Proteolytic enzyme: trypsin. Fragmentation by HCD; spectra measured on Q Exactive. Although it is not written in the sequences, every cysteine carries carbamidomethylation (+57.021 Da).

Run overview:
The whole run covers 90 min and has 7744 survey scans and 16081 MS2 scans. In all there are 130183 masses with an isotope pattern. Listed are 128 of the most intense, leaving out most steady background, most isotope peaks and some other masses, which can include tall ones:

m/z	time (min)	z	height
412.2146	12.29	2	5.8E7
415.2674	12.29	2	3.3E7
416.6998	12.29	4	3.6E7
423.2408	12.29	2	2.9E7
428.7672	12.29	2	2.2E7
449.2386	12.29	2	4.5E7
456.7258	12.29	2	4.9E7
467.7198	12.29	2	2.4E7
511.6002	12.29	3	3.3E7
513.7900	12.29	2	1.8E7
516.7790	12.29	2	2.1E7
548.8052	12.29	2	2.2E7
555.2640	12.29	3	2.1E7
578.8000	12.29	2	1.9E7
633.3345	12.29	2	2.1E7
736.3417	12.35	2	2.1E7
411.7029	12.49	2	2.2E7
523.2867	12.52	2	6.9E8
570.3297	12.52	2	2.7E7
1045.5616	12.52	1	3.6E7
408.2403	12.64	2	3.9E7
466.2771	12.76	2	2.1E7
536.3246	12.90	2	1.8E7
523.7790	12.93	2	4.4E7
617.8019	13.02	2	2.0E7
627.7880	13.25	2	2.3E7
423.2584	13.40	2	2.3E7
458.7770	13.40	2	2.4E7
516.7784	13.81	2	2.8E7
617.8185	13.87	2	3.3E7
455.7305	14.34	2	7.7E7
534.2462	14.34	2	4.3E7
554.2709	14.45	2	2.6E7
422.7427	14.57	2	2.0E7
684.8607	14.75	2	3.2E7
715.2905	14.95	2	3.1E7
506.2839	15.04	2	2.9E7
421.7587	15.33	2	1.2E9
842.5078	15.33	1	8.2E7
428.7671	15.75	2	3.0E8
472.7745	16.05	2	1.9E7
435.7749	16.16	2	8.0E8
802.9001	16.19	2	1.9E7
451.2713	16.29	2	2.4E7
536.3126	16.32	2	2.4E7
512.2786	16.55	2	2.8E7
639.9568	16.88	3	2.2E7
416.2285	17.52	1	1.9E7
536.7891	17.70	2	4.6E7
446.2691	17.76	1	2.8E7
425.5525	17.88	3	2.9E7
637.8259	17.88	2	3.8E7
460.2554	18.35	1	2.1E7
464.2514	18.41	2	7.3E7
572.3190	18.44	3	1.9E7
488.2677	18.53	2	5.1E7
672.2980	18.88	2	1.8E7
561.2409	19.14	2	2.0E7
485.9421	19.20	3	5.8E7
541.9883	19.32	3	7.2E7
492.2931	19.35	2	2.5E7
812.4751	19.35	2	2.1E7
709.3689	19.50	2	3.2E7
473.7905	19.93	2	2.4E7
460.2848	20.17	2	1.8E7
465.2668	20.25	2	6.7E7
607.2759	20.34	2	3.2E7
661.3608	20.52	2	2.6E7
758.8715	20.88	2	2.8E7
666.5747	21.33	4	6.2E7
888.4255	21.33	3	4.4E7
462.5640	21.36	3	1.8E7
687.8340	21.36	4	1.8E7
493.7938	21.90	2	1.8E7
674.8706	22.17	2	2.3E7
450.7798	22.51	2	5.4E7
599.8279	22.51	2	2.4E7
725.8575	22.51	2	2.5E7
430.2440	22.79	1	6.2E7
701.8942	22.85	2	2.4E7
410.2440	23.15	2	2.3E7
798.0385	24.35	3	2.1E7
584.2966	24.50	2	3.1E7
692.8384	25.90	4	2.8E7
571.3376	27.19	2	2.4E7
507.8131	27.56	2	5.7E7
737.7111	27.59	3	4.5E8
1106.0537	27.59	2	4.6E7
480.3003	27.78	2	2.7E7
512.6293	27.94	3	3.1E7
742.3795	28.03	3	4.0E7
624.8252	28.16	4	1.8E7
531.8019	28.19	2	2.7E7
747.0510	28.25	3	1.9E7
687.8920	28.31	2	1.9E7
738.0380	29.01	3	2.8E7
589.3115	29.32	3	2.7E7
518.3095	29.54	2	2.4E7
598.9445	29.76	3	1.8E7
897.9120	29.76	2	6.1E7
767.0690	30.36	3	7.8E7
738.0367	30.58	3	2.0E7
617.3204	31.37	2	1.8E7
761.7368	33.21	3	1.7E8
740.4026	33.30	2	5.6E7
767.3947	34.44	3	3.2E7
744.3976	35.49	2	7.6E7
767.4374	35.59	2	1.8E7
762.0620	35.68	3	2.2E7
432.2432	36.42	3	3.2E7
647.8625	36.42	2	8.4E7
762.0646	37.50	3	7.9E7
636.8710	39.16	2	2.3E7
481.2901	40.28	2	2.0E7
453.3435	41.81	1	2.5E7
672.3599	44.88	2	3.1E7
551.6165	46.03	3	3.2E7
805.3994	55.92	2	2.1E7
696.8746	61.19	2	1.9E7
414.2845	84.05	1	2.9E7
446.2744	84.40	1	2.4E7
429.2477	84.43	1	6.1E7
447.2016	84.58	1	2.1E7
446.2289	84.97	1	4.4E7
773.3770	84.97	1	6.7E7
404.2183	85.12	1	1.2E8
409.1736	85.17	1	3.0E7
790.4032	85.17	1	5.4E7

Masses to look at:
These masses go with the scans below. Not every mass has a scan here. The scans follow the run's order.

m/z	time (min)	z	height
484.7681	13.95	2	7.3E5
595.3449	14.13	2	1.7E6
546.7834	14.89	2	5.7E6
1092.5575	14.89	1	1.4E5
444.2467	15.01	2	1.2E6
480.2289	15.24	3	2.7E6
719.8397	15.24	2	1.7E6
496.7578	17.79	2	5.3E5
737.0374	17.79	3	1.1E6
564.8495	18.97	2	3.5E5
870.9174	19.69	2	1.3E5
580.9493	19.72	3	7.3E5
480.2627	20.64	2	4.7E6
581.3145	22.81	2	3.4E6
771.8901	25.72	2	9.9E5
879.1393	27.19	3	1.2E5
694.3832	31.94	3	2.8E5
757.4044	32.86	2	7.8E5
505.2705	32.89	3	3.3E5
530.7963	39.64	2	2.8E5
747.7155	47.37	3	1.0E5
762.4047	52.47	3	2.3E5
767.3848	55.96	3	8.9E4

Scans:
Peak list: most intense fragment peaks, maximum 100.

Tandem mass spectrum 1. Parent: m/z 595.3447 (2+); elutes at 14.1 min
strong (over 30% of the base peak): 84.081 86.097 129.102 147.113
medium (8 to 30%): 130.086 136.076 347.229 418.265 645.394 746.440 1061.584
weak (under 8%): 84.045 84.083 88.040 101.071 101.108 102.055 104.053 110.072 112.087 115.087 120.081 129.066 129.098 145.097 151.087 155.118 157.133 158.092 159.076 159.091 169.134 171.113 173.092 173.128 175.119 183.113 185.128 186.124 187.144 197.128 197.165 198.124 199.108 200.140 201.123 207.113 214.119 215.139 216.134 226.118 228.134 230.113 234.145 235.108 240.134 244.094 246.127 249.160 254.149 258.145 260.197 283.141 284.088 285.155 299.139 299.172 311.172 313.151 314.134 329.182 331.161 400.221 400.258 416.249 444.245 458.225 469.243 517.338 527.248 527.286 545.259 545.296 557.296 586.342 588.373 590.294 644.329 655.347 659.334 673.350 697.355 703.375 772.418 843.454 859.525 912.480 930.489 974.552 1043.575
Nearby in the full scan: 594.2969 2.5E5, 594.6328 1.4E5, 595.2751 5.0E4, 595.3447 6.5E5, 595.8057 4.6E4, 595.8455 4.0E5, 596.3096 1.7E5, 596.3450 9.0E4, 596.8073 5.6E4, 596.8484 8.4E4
Potential peptides:
* KSDLTGAVASIK (99%)
Ions assigned:
147.11 y1
260.20 y2
347.23 y3
418.27 y4
517.34 y5
588.37 y6
645.39 y7
746.44 y8
859.53 y9
974.55 y10
1061.58 y11
216.13 b2
331.16 b3
444.25 b4
545.30 b5
673.35 b7
772.42 b8
843.45 b9
930.49 b10
1043.58 b11
129.10 y1-H2O
130.09 y1-NH3
400.26 y4-H2O
198.12 b2-H2O
199.11 b2-NH3
313.15 b3-H2O
314.13 b3-NH3
527.29 b5-H2O
655.35 b7-H2O
912.48 b10-H2O
101.11 a1
416.25 a4
586.34 precursor-H2O^2+
101.07 GA-CO internal
129.07 GA internal
159.08 TG internal
171.11 AV internal
173.13 SI-CO internal
183.11 SI-H2O internal
187.14 LT-CO internal
197.13 LT-H2O internal
201.12 SI internal
215.14 LT internal
228.13 GAV internal
230.11 TGA internal
240.13 VAS-H2O internal
258.15 VAS internal
299.17 GAVA internal
329.18 TGAV internal
84.08 immonium K-NH3
86.10 immonium L/I
88.04 immonium D

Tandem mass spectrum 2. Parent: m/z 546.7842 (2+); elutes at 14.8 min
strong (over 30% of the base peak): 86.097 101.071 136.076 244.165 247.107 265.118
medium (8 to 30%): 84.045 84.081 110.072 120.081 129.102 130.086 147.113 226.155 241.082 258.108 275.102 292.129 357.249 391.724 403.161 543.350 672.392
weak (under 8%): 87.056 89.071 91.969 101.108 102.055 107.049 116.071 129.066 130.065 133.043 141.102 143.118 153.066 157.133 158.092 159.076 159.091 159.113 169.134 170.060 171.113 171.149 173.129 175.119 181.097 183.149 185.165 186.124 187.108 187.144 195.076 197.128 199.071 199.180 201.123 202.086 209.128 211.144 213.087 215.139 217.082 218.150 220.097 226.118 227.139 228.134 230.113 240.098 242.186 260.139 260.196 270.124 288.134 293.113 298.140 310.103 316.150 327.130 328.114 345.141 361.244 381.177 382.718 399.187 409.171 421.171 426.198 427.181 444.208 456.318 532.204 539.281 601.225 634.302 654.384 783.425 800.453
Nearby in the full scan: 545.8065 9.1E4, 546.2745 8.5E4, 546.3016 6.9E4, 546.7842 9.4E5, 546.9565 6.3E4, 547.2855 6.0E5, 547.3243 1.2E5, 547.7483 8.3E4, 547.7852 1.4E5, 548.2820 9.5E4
Potential peptides:
* EYQESVLPK (99%)
Ions assigned:
147.11 y1
244.17 y2
357.25 y3
456.32 y4
543.35 y5
672.39 y6
800.45 y7
293.11 b2
421.17 b3
129.10 y1-H2O
130.09 y1-NH3
226.16 y2-H2O
227.14 y2-NH3
654.38 y6-H2O
783.43 y7-NH3
391.72 y7-H2O^2+
275.10 b2-H2O
403.16 b3-H2O
532.20 b4-H2O
102.06 a1
265.12 a2
159.11 SV-CO internal
183.15 LP-CO internal
187.11 SV internal
199.07 ES-H2O internal
211.14 LP internal
217.08 ES internal
230.11 QE-CO internal
240.10 QE-H2O internal
258.11 QE internal
292.13 YQ internal
298.14 ESV-H2O internal
316.15 ESV internal
327.13 QES-H2O internal
345.14 QES internal
444.21 QESV internal
84.05 immonium E-H2O
84.08 immonium K-NH3
86.10 immonium L/I
101.07 immonium Q
101.11 immonium K
136.08 immonium Y

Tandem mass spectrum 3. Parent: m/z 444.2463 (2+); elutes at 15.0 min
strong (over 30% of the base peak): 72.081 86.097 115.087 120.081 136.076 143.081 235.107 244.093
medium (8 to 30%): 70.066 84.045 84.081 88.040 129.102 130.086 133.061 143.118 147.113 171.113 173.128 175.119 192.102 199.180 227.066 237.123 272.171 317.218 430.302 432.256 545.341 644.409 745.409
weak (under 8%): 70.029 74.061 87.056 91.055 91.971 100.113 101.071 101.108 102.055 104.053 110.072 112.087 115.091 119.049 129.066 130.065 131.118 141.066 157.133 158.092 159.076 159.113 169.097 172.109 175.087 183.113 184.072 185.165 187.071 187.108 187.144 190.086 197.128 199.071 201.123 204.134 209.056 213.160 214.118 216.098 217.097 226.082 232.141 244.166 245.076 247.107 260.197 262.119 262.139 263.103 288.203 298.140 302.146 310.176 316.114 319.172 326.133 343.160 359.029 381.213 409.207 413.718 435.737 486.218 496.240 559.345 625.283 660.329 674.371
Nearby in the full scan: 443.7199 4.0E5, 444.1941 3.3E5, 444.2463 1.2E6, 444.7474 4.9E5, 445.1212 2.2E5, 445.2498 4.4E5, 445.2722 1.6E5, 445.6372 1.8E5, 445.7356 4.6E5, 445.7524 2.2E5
Potential peptides:
* AAADELGLK (99%)
Ions assigned:
147.11 y1
260.20 y2
317.22 y3
430.30 y4
559.35 y5
674.37 y6
745.41 y7
143.08 b2
214.12 b3
129.10 y1-H2O
130.09 y1-NH3
115.09 a2
316.11 ADE internal
84.05 immonium E-H2O
84.08 immonium K-NH3
86.10 immonium L/I
88.04 immonium D
101.11 immonium K
102.06 immonium E

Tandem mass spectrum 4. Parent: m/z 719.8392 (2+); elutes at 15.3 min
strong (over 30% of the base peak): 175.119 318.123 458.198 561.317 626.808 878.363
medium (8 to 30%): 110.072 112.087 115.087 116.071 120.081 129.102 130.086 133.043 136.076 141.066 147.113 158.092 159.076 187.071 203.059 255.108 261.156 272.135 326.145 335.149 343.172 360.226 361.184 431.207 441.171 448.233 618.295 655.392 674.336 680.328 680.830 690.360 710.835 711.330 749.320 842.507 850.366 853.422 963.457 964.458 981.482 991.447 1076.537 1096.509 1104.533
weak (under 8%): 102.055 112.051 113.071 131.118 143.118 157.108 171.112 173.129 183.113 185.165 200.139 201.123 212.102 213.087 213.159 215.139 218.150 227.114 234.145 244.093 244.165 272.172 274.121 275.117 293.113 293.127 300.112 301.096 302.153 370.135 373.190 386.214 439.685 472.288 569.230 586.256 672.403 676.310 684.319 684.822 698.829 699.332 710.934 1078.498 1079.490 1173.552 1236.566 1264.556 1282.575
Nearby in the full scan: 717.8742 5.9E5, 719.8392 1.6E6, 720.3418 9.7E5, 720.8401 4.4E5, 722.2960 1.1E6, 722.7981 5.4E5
Potential peptides:
* ADRDQYELLCR (99%)
Ions assigned:
175.12 y1
335.15 y2
448.23 y3
561.32 y4
690.36 y5
853.42 y6
981.48 y7
1096.51 y8
626.81 y9^2+
684.32 y10^2+
187.07 b2
343.17 b3
458.20 b4
586.26 b5
749.32 b6
878.36 b7
439.69 b7^2+
991.45 b8
1104.53 b9
1264.56 b10
157.11 y1-H2O
158.09 y1-NH3
318.12 y2-NH3
431.21 y3-NH3
964.46 y7-NH3
1078.50 y8-H2O
1079.49 y8-NH3
618.30 y9-NH3^2+
326.15 b3-NH3
441.17 b4-NH3
569.23 b5-NH3
159.08 a2
850.37 a7
963.46 a8
1076.54 a9
1236.57 a10
710.84 precursor-H2O^2+
711.33 precursor-NH3^2+
244.09 DQ internal
272.14 DR internal
274.12 LC internal
293.11 YE internal
102.06 immonium E
112.09 immonium R-NH3
133.04 immonium C(cam)
136.08 immonium Y
684.82 y10^2+ iso1

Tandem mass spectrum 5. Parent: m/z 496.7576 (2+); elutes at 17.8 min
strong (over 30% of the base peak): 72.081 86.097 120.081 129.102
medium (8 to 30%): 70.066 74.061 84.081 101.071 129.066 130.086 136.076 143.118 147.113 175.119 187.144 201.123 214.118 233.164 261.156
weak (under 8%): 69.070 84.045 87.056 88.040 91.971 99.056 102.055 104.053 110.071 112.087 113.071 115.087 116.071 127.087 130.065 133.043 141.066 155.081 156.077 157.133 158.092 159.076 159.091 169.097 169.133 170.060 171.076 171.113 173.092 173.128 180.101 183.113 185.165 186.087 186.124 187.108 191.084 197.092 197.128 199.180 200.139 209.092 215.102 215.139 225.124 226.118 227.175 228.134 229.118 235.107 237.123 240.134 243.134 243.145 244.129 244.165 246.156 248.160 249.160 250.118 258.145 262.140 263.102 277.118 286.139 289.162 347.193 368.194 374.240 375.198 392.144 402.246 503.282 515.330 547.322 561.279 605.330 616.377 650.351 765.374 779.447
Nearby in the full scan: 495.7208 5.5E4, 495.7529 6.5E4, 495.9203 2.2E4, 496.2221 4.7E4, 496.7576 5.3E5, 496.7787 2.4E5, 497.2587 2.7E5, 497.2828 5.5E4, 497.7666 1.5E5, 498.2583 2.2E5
Potential peptides:
* GAVDFEINK (95%)
Ions assigned:
147.11 y1
261.16 y2
374.24 y3
503.28 y4
650.35 y5
765.37 y6
129.07 b2
228.13 b3
129.10 y1-H2O
130.09 y1-NH3
243.15 y2-H2O
244.13 y2-NH3
101.07 a2
200.14 a3
143.12 AV-CO internal
171.11 AV internal
187.11 VD-CO internal
215.10 VD internal
215.14 EI-CO internal
225.12 EI-H2O internal
235.11 DF-CO internal
243.13 EI internal
263.10 DF internal
277.12 FE internal
286.14 AVD internal
392.14 DFE internal
72.08 immonium V
84.05 immonium E-H2O
84.08 immonium K-NH3
86.10 immonium L/I
87.06 immonium N
88.04 immonium D
102.06 immonium E
120.08 immonium F

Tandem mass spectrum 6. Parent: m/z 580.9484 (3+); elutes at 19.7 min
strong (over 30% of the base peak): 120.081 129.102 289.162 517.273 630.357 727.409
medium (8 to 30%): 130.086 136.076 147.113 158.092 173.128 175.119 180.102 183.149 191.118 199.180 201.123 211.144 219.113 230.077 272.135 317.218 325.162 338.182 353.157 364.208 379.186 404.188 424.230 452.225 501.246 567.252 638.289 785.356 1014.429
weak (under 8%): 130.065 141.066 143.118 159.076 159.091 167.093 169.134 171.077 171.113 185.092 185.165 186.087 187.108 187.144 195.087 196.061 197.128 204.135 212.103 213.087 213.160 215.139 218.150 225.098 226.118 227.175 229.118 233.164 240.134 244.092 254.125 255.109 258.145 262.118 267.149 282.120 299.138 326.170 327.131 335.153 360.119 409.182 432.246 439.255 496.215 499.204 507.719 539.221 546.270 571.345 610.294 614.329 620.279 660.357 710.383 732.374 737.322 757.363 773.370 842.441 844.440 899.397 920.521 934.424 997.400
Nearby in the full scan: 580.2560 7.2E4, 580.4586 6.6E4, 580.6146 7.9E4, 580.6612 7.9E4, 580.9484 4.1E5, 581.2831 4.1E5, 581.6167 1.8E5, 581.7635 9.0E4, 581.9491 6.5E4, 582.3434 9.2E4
Potential peptides:
* ASGHVDAFNDPLIDNR (99%)
Ions assigned:
175.12 y1
289.16 y2
404.19 y3
517.27 y4
630.36 y5
727.41 y6
364.21 y6^2+
842.44 y7
159.08 b2
353.16 b4
452.23 b5
567.25 b6
638.29 b7
785.36 b8
899.40 b9
1014.43 b10
507.72 b10^2+
158.09 y1-NH3
272.14 y2-NH3
710.38 y6-NH3
141.07 b2-H2O
620.28 b7-H2O
997.40 b10-NH3
499.20 b10-NH3^2+
325.16 a4
424.23 a5
610.29 a7
757.36 a8
167.09 GH-CO internal
183.15 PL-CO internal
185.09 DP-CO internal
191.12 AF-CO internal
195.09 GH internal
199.18 LI-CO internal
201.12 ID-CO internal
211.14 PL internal
213.09 DP internal
219.11 AF internal
227.18 LI internal
229.12 ID internal
230.08 ND internal
262.12 FN internal
282.12 SGH internal
326.17 DPL internal
327.13 NDP internal
409.18 GHVD internal
439.26 DPLI internal
120.08 immonium F

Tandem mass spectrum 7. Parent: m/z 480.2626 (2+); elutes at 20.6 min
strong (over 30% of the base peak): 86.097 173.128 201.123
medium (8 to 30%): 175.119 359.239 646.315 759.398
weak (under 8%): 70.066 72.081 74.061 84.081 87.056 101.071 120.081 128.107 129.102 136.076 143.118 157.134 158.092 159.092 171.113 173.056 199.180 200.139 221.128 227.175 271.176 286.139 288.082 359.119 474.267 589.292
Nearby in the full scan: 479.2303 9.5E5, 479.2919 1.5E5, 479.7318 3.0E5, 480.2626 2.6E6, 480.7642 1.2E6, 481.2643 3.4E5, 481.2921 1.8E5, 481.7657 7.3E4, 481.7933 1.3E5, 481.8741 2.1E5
Potential peptides:
* SLLGDDALR (99%)
Ions assigned:
175.12 y1
359.24 y3
474.27 y4
589.29 y5
646.32 y6
759.40 y7
201.12 b2
158.09 y1-NH3
271.18 y2-NH3
173.13 a2
143.12 LG-CO internal
171.11 LG internal
173.06 GD internal
199.18 LL-CO internal
227.18 LL internal
286.14 LGD internal
288.08 GDD internal
359.12 GDDA internal
86.10 immonium L/I

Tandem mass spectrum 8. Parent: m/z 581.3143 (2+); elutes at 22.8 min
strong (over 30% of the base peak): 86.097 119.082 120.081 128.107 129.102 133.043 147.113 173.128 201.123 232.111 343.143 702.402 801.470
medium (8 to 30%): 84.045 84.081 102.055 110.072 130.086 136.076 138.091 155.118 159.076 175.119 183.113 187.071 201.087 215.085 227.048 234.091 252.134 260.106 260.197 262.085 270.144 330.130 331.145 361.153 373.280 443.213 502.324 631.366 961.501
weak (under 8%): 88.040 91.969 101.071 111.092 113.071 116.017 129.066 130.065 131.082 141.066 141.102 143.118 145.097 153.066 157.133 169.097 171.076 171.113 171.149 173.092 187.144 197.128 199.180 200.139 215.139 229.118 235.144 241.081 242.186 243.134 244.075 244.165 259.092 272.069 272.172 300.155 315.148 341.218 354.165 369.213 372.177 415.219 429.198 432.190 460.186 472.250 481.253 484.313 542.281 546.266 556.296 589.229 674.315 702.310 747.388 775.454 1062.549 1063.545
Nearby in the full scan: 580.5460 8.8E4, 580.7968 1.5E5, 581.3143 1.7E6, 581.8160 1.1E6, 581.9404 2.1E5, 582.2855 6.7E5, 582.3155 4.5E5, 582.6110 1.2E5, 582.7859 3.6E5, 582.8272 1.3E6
Potential peptides:
* VTCVAEELLK (99%)
Ions assigned:
147.11 y1
260.20 y2
373.28 y3
502.32 y4
631.37 y5
702.40 y6
801.47 y7
961.50 y8
481.25 y8^2+
1062.55 y9
201.12 b2
361.15 b3
129.10 y1-H2O
130.09 y1-NH3
242.19 y2-H2O
484.31 y4-H2O
472.25 y8-H2O^2+
183.11 b2-H2O
343.14 b3-H2O
173.13 a2
300.16 VAE internal
330.13 AEE internal
331.15 CVA internal
354.17 EEL-H2O internal
372.18 EEL internal
429.20 VAEE internal
432.19 TCVA internal
443.21 AEEL internal
460.19 CVAE internal
84.05 immonium E-H2O
84.08 immonium K-NH3
86.10 immonium L/I
102.06 immonium E
133.04 immonium C(cam)
1063.55 y9 iso1

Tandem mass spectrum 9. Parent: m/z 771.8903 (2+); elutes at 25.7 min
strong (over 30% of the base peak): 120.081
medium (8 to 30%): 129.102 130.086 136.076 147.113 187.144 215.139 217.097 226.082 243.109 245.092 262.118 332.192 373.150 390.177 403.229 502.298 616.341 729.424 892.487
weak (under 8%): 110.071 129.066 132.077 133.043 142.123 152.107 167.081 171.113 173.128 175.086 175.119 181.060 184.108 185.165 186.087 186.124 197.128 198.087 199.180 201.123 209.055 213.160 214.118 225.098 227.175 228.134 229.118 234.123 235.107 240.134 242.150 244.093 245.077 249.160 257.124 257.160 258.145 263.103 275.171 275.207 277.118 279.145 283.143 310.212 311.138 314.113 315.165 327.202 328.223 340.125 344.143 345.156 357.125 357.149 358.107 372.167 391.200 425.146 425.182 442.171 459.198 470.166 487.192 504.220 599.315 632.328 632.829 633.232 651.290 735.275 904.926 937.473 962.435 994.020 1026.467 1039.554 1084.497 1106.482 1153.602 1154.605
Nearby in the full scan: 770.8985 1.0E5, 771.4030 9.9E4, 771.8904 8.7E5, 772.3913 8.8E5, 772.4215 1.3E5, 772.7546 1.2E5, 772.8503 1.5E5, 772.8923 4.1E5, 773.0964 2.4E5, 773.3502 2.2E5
Potential peptides:
* FNQNFYLNVAGQK (99%)
Ions assigned:
147.11 y1
275.17 y2
332.19 y3
403.23 y4
502.30 y5
616.34 y6
729.42 y7
892.49 y8
1039.55 y9
1153.60 y10
262.12 b2
390.18 b3
504.22 b4
651.29 b5
129.10 y1-H2O
130.09 y1-NH3
257.16 y2-H2O
258.15 y2-NH3
315.17 y3-NH3
599.32 y6-NH3
245.09 b2-NH3
372.17 b3-H2O
373.15 b3-NH3
487.19 b4-NH3
234.12 a2
129.07 AG internal
171.11 VA internal
186.09 GQ internal
186.12 NV-CO internal
214.12 NV internal
228.13 LN internal
243.11 NQ internal
257.12 AGQ internal
283.14 FY-CO internal
311.14 FY internal
327.20 LNV internal
357.15 NQN internal
391.20 YLN internal
425.18 NFY internal
120.08 immonium F
136.08 immonium Y
1154.61 y10 iso1

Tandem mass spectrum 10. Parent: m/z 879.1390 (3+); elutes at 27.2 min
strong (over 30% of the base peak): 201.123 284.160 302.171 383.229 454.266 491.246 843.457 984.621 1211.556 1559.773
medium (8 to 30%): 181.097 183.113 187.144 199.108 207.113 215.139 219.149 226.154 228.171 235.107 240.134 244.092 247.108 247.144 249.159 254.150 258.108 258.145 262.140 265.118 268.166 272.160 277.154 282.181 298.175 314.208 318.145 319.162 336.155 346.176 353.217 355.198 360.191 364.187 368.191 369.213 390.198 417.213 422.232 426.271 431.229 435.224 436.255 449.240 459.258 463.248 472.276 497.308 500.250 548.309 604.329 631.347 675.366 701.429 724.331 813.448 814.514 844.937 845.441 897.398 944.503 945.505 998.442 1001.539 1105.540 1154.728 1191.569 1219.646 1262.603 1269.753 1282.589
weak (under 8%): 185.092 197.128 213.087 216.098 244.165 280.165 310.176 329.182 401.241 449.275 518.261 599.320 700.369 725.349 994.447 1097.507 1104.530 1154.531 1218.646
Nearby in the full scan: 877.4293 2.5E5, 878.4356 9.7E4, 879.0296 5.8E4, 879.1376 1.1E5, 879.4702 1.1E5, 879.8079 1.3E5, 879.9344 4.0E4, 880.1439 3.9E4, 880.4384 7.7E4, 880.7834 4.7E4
Potential peptides:
* TVTVAYTLVKPTVASCTPAAITAGDK (99%)
Ions assigned:
262.14 y2
319.16 y3
390.20 y4
491.25 y5
604.33 y6
675.37 y7
843.46 y9
422.23 y9^2+
944.50 y10
1104.53 y11
1191.57 y12
1262.60 y13
1559.77 y16
201.12 b2
302.17 b3
401.24 b4
472.28 b5
945.51 b18^2+
329.18 y7-H2O^2+
183.11 b2-H2O
284.16 b3-H2O
383.23 b4-H2O
454.27 b5-H2O
240.13 PAA internal
244.09 AGD internal
254.15 TVA-H2O internal
258.15 VAS internal
272.16 TVA internal
280.17 PTV-H2O internal
298.18 PTV internal
314.21 TLV internal
318.15 AYT-H2O internal
336.16 AYT internal
353.22 PAAI internal
369.21 PTVA internal
426.27 VKPT internal
435.22 TVAY internal
449.24 AYTL internal

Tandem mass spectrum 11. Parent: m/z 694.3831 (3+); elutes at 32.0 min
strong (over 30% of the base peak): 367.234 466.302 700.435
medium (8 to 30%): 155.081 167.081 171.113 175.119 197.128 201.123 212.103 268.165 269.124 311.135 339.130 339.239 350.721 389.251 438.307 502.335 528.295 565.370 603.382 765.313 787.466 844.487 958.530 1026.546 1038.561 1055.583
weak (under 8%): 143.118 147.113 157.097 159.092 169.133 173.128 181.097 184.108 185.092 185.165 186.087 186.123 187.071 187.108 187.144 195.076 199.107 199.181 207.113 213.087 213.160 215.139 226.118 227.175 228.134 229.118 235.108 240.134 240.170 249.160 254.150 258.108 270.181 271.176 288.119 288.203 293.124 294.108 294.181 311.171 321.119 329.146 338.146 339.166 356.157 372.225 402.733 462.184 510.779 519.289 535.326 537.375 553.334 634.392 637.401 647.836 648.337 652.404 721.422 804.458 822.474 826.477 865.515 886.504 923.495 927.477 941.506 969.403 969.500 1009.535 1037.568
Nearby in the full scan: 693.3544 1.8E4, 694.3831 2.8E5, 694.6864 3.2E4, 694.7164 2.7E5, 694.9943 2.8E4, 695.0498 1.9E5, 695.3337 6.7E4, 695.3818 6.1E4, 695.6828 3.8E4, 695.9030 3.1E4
Potential peptides:
* VPGLVVSSTADPNGSPTITLR (98%)
Ions assigned:
175.12 y1
288.20 y2
389.25 y3
502.34 y4
603.38 y5
700.44 y6
350.72 y6^2+
787.47 y7
844.49 y8
958.53 y9
1055.58 y10
528.30 y10^2+
197.13 b2
254.15 b3
367.23 b4
466.30 b5
565.37 b6
652.40 b7
1026.55 b11
271.18 y2-NH3
372.23 y3-NH3
186.12 y3-H2O^2+
826.48 y8-H2O
941.51 y9-NH3
1037.57 y10-H2O
1038.56 y10-NH3
519.29 y10-H2O^2+
634.39 b7-H2O
721.42 b8-H2O
822.47 b9-H2O
169.13 a2
339.24 a4
438.31 a5
537.38 a6
143.12 GL-CO internal
155.08 PG internal
157.10 SP-CO internal
167.08 SP-H2O internal
171.11 GL internal
181.10 PT-H2O internal
184.11 PN-CO internal
185.09 SP internal
185.17 LV-CO internal
187.07 AD internal
187.11 VS internal
187.14 TI-CO internal
199.11 PT internal
212.10 PN internal
213.09 DP internal
213.16 LV internal
215.14 TI internal
268.17 PGL internal
269.12 PNG internal
270.18 GLV internal
288.12 TAD internal
356.16 PNGS internal
553.33 PGLVVS internal

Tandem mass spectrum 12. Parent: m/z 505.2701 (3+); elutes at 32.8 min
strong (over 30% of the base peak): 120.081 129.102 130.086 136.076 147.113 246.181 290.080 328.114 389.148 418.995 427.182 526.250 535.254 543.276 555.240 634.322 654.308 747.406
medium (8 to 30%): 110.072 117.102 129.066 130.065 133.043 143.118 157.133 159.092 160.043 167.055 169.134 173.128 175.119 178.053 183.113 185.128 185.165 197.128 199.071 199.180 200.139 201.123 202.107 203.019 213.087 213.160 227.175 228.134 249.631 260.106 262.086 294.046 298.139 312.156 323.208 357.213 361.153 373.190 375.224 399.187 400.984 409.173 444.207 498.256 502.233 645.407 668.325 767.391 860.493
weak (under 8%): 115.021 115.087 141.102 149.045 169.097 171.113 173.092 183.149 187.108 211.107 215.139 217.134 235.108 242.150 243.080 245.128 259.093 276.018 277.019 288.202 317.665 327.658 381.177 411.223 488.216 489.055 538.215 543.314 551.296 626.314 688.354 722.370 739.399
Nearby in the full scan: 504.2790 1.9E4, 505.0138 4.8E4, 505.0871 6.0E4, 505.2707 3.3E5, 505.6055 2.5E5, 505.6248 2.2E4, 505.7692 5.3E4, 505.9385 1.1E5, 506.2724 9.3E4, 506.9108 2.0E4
Potential peptides:
* VPDDVQILVCEVK (99%)
Ions assigned:
147.11 y1
246.18 y2
375.22 y3
535.25 y4
634.32 y5
317.67 y5^2+
747.41 y6
860.49 y7
197.13 b2
312.16 b3
427.18 b4
526.25 b5
654.31 b6
767.39 b7
129.10 y1-H2O
130.09 y1-NH3
357.21 y3-H2O
409.17 b4-H2O
169.13 a2
399.19 a4
498.26 a5
626.31 a6
739.40 a7
328.11 PDD internal
373.19 LVC internal
389.15 VCE internal
488.22 VCEV internal
502.23 LVCE internal
555.24 PDDVQ internal
668.33 PDDVQI internal
133.04 immonium C(cam)

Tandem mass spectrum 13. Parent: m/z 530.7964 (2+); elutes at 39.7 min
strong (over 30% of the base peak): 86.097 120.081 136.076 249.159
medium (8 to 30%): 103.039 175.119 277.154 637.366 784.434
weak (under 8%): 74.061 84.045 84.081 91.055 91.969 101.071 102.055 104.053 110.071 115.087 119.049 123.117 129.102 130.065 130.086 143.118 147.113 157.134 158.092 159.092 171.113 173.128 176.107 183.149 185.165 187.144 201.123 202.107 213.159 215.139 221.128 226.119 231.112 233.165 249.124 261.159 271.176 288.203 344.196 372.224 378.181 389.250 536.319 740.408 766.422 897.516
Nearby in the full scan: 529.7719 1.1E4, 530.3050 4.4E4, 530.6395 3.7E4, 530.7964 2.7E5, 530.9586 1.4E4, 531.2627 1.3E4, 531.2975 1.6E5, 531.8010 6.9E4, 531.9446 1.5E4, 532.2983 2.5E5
Potential peptides:
* YLFTFTLR (99%)
Ions assigned:
175.12 y1
288.20 y2
389.25 y3
536.32 y4
637.37 y5
784.43 y6
897.52 y7
277.15 b2
158.09 y1-NH3
271.18 y2-NH3
372.22 y3-NH3
766.42 y6-H2O
249.16 a2
187.14 TL-CO internal
215.14 TL internal
221.13 FT-CO internal
231.11 FT-H2O internal
233.17 LF-CO internal
249.12 FT internal
261.16 LF internal
74.06 immonium T
86.10 immonium L/I
120.08 immonium F
136.08 immonium Y

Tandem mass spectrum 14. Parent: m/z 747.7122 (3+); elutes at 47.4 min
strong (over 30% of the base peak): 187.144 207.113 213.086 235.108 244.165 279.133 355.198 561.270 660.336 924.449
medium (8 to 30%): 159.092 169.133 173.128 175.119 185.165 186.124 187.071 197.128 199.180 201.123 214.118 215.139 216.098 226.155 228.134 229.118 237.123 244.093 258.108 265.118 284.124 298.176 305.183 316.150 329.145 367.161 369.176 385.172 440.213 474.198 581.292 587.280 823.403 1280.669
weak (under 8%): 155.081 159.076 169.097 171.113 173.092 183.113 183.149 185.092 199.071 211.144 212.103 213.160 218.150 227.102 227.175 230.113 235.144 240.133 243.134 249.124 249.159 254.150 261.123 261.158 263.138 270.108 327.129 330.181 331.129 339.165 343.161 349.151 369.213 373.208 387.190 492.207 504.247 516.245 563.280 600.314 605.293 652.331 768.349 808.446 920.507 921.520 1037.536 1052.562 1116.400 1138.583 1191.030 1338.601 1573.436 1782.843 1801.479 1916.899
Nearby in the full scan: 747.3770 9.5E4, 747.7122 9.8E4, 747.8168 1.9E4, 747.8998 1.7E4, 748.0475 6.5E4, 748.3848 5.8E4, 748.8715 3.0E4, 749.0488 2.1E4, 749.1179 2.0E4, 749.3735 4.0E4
Potential peptides:
* FSIDAAPDATLTITYVGMEPK at M+1 (99%)
Ions assigned:
244.17 y2
373.21 y3
504.25 y4
561.27 y5
660.34 y6
823.40 y7
924.45 y8
1037.54 y9
1138.58 y10
235.11 b2
605.29 b6
226.16 y2-H2O
355.20 y3-H2O
330.18 b3-H2O
516.25 b5-H2O
587.28 b6-H2O
207.11 a2
240.13 AAP internal
258.11 DAA internal
284.12 APD internal
316.15 SID internal
385.17 PDAT internal
387.19 SIDA internal

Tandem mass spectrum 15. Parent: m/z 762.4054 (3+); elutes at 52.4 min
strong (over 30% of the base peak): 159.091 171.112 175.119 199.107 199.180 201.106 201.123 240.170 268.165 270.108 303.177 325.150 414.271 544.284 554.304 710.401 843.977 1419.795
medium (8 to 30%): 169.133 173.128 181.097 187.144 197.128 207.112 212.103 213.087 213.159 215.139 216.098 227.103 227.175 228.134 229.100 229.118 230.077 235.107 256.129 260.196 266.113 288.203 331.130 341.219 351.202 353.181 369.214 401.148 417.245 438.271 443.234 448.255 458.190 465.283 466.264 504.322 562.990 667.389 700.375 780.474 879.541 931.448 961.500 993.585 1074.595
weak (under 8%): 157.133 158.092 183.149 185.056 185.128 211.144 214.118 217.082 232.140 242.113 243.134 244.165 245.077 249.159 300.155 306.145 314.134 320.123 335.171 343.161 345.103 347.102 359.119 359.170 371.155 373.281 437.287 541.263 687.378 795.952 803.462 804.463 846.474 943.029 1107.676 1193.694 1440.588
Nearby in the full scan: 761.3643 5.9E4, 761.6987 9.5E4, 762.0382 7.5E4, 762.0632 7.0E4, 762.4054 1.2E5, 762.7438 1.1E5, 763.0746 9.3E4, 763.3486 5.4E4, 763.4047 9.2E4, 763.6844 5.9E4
Potential peptides:
* GDPMPTPGIPESLNVLLHELR (99%)
Ions assigned:
175.12 y1
288.20 y2
417.25 y3
554.30 y4
667.39 y5
780.47 y6
879.54 y7
993.59 y8
1193.69 y10
1419.80 y12
710.40 y12^2+
843.98 y15^2+
943.03 y17^2+
270.11 b3
401.15 b4
158.09 y1-NH3
242.11 a3
256.13 TPG internal
268.17 PGI internal
314.13 PES internal
353.18 PTPG internal
369.21 TPGI internal
466.26 PTPGI internal
541.26 PESLN internal

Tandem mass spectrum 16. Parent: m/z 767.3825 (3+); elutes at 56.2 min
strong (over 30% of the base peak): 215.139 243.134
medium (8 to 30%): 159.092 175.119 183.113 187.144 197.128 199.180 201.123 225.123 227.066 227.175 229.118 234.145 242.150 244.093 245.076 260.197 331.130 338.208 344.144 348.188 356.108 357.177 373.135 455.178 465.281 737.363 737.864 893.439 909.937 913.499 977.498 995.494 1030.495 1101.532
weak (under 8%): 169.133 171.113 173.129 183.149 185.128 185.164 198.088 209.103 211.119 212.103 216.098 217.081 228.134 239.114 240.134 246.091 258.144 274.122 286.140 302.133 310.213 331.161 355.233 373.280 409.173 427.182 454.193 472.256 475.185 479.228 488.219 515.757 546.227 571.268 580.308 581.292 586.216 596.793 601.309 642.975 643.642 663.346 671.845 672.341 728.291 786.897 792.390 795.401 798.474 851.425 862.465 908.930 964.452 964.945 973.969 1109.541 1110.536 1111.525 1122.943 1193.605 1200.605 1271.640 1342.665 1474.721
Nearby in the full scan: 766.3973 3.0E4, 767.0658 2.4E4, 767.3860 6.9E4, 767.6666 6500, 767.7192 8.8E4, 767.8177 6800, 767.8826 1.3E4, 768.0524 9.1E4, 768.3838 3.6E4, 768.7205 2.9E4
Potential peptides:
* ELLQDEVMAAVAHTEALMNSK (99%)
Ions assigned:
234.15 y2
348.19 y3
479.23 y4
663.35 y6
792.39 y7
893.44 y8
1030.50 y9
515.76 y9^2+
1101.53 y10
1200.61 y11
1271.64 y12
671.85 y13^2+
737.36 y14^2+
786.90 y15^2+
851.43 y16^2+
908.93 y17^2+
243.13 b2
331.16 y3-NH3
964.45 y18-NH3^2+
225.12 b2-H2O
338.21 b3-H2O
581.29 b5-H2O
215.14 a2
242.15 AAV internal
274.12 MAA internal
302.13 TEA internal
344.14 DEV internal
355.23 LLQ internal
357.18 LQD internal
373.14 QDE internal
475.19 DEVM internal
672.34 y13^2+ iso1
737.86 y14^2+ iso1
964.95 y18-NH3^2+ iso1

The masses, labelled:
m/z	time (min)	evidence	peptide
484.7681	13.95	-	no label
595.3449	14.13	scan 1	KSDLTGAVASIK
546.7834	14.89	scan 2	EYQESVLPK
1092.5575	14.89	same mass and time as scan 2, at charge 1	EYQESVLPK
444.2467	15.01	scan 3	AAADELGLK
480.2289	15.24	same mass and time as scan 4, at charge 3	ADRDQYELLCR
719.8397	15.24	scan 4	ADRDQYELLCR
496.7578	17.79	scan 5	GAVDFEINK
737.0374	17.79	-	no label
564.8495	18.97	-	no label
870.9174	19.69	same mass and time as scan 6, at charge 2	ASGHVDAFNDPLIDNR
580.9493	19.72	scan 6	ASGHVDAFNDPLIDNR
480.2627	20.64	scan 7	SLLGDDALR
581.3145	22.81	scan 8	VTCVAEELLK
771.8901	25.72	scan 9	FNQNFYLNVAGQK
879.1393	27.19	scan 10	TVTVAYTLVKPTVASCTPAAITAGDK
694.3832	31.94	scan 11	VPGLVVSSTADPNGSPTITLR
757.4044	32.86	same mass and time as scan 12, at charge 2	VPDDVQILVCEVK
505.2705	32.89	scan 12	VPDDVQILVCEVK
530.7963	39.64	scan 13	YLFTFTLR
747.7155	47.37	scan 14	FSIDAAPDATLTITYVGMEPK at M+1
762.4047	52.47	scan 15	GDPMPTPGIPESLNVLLHELR
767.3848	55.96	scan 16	ELLQDEVMAAVAHTEALMNSK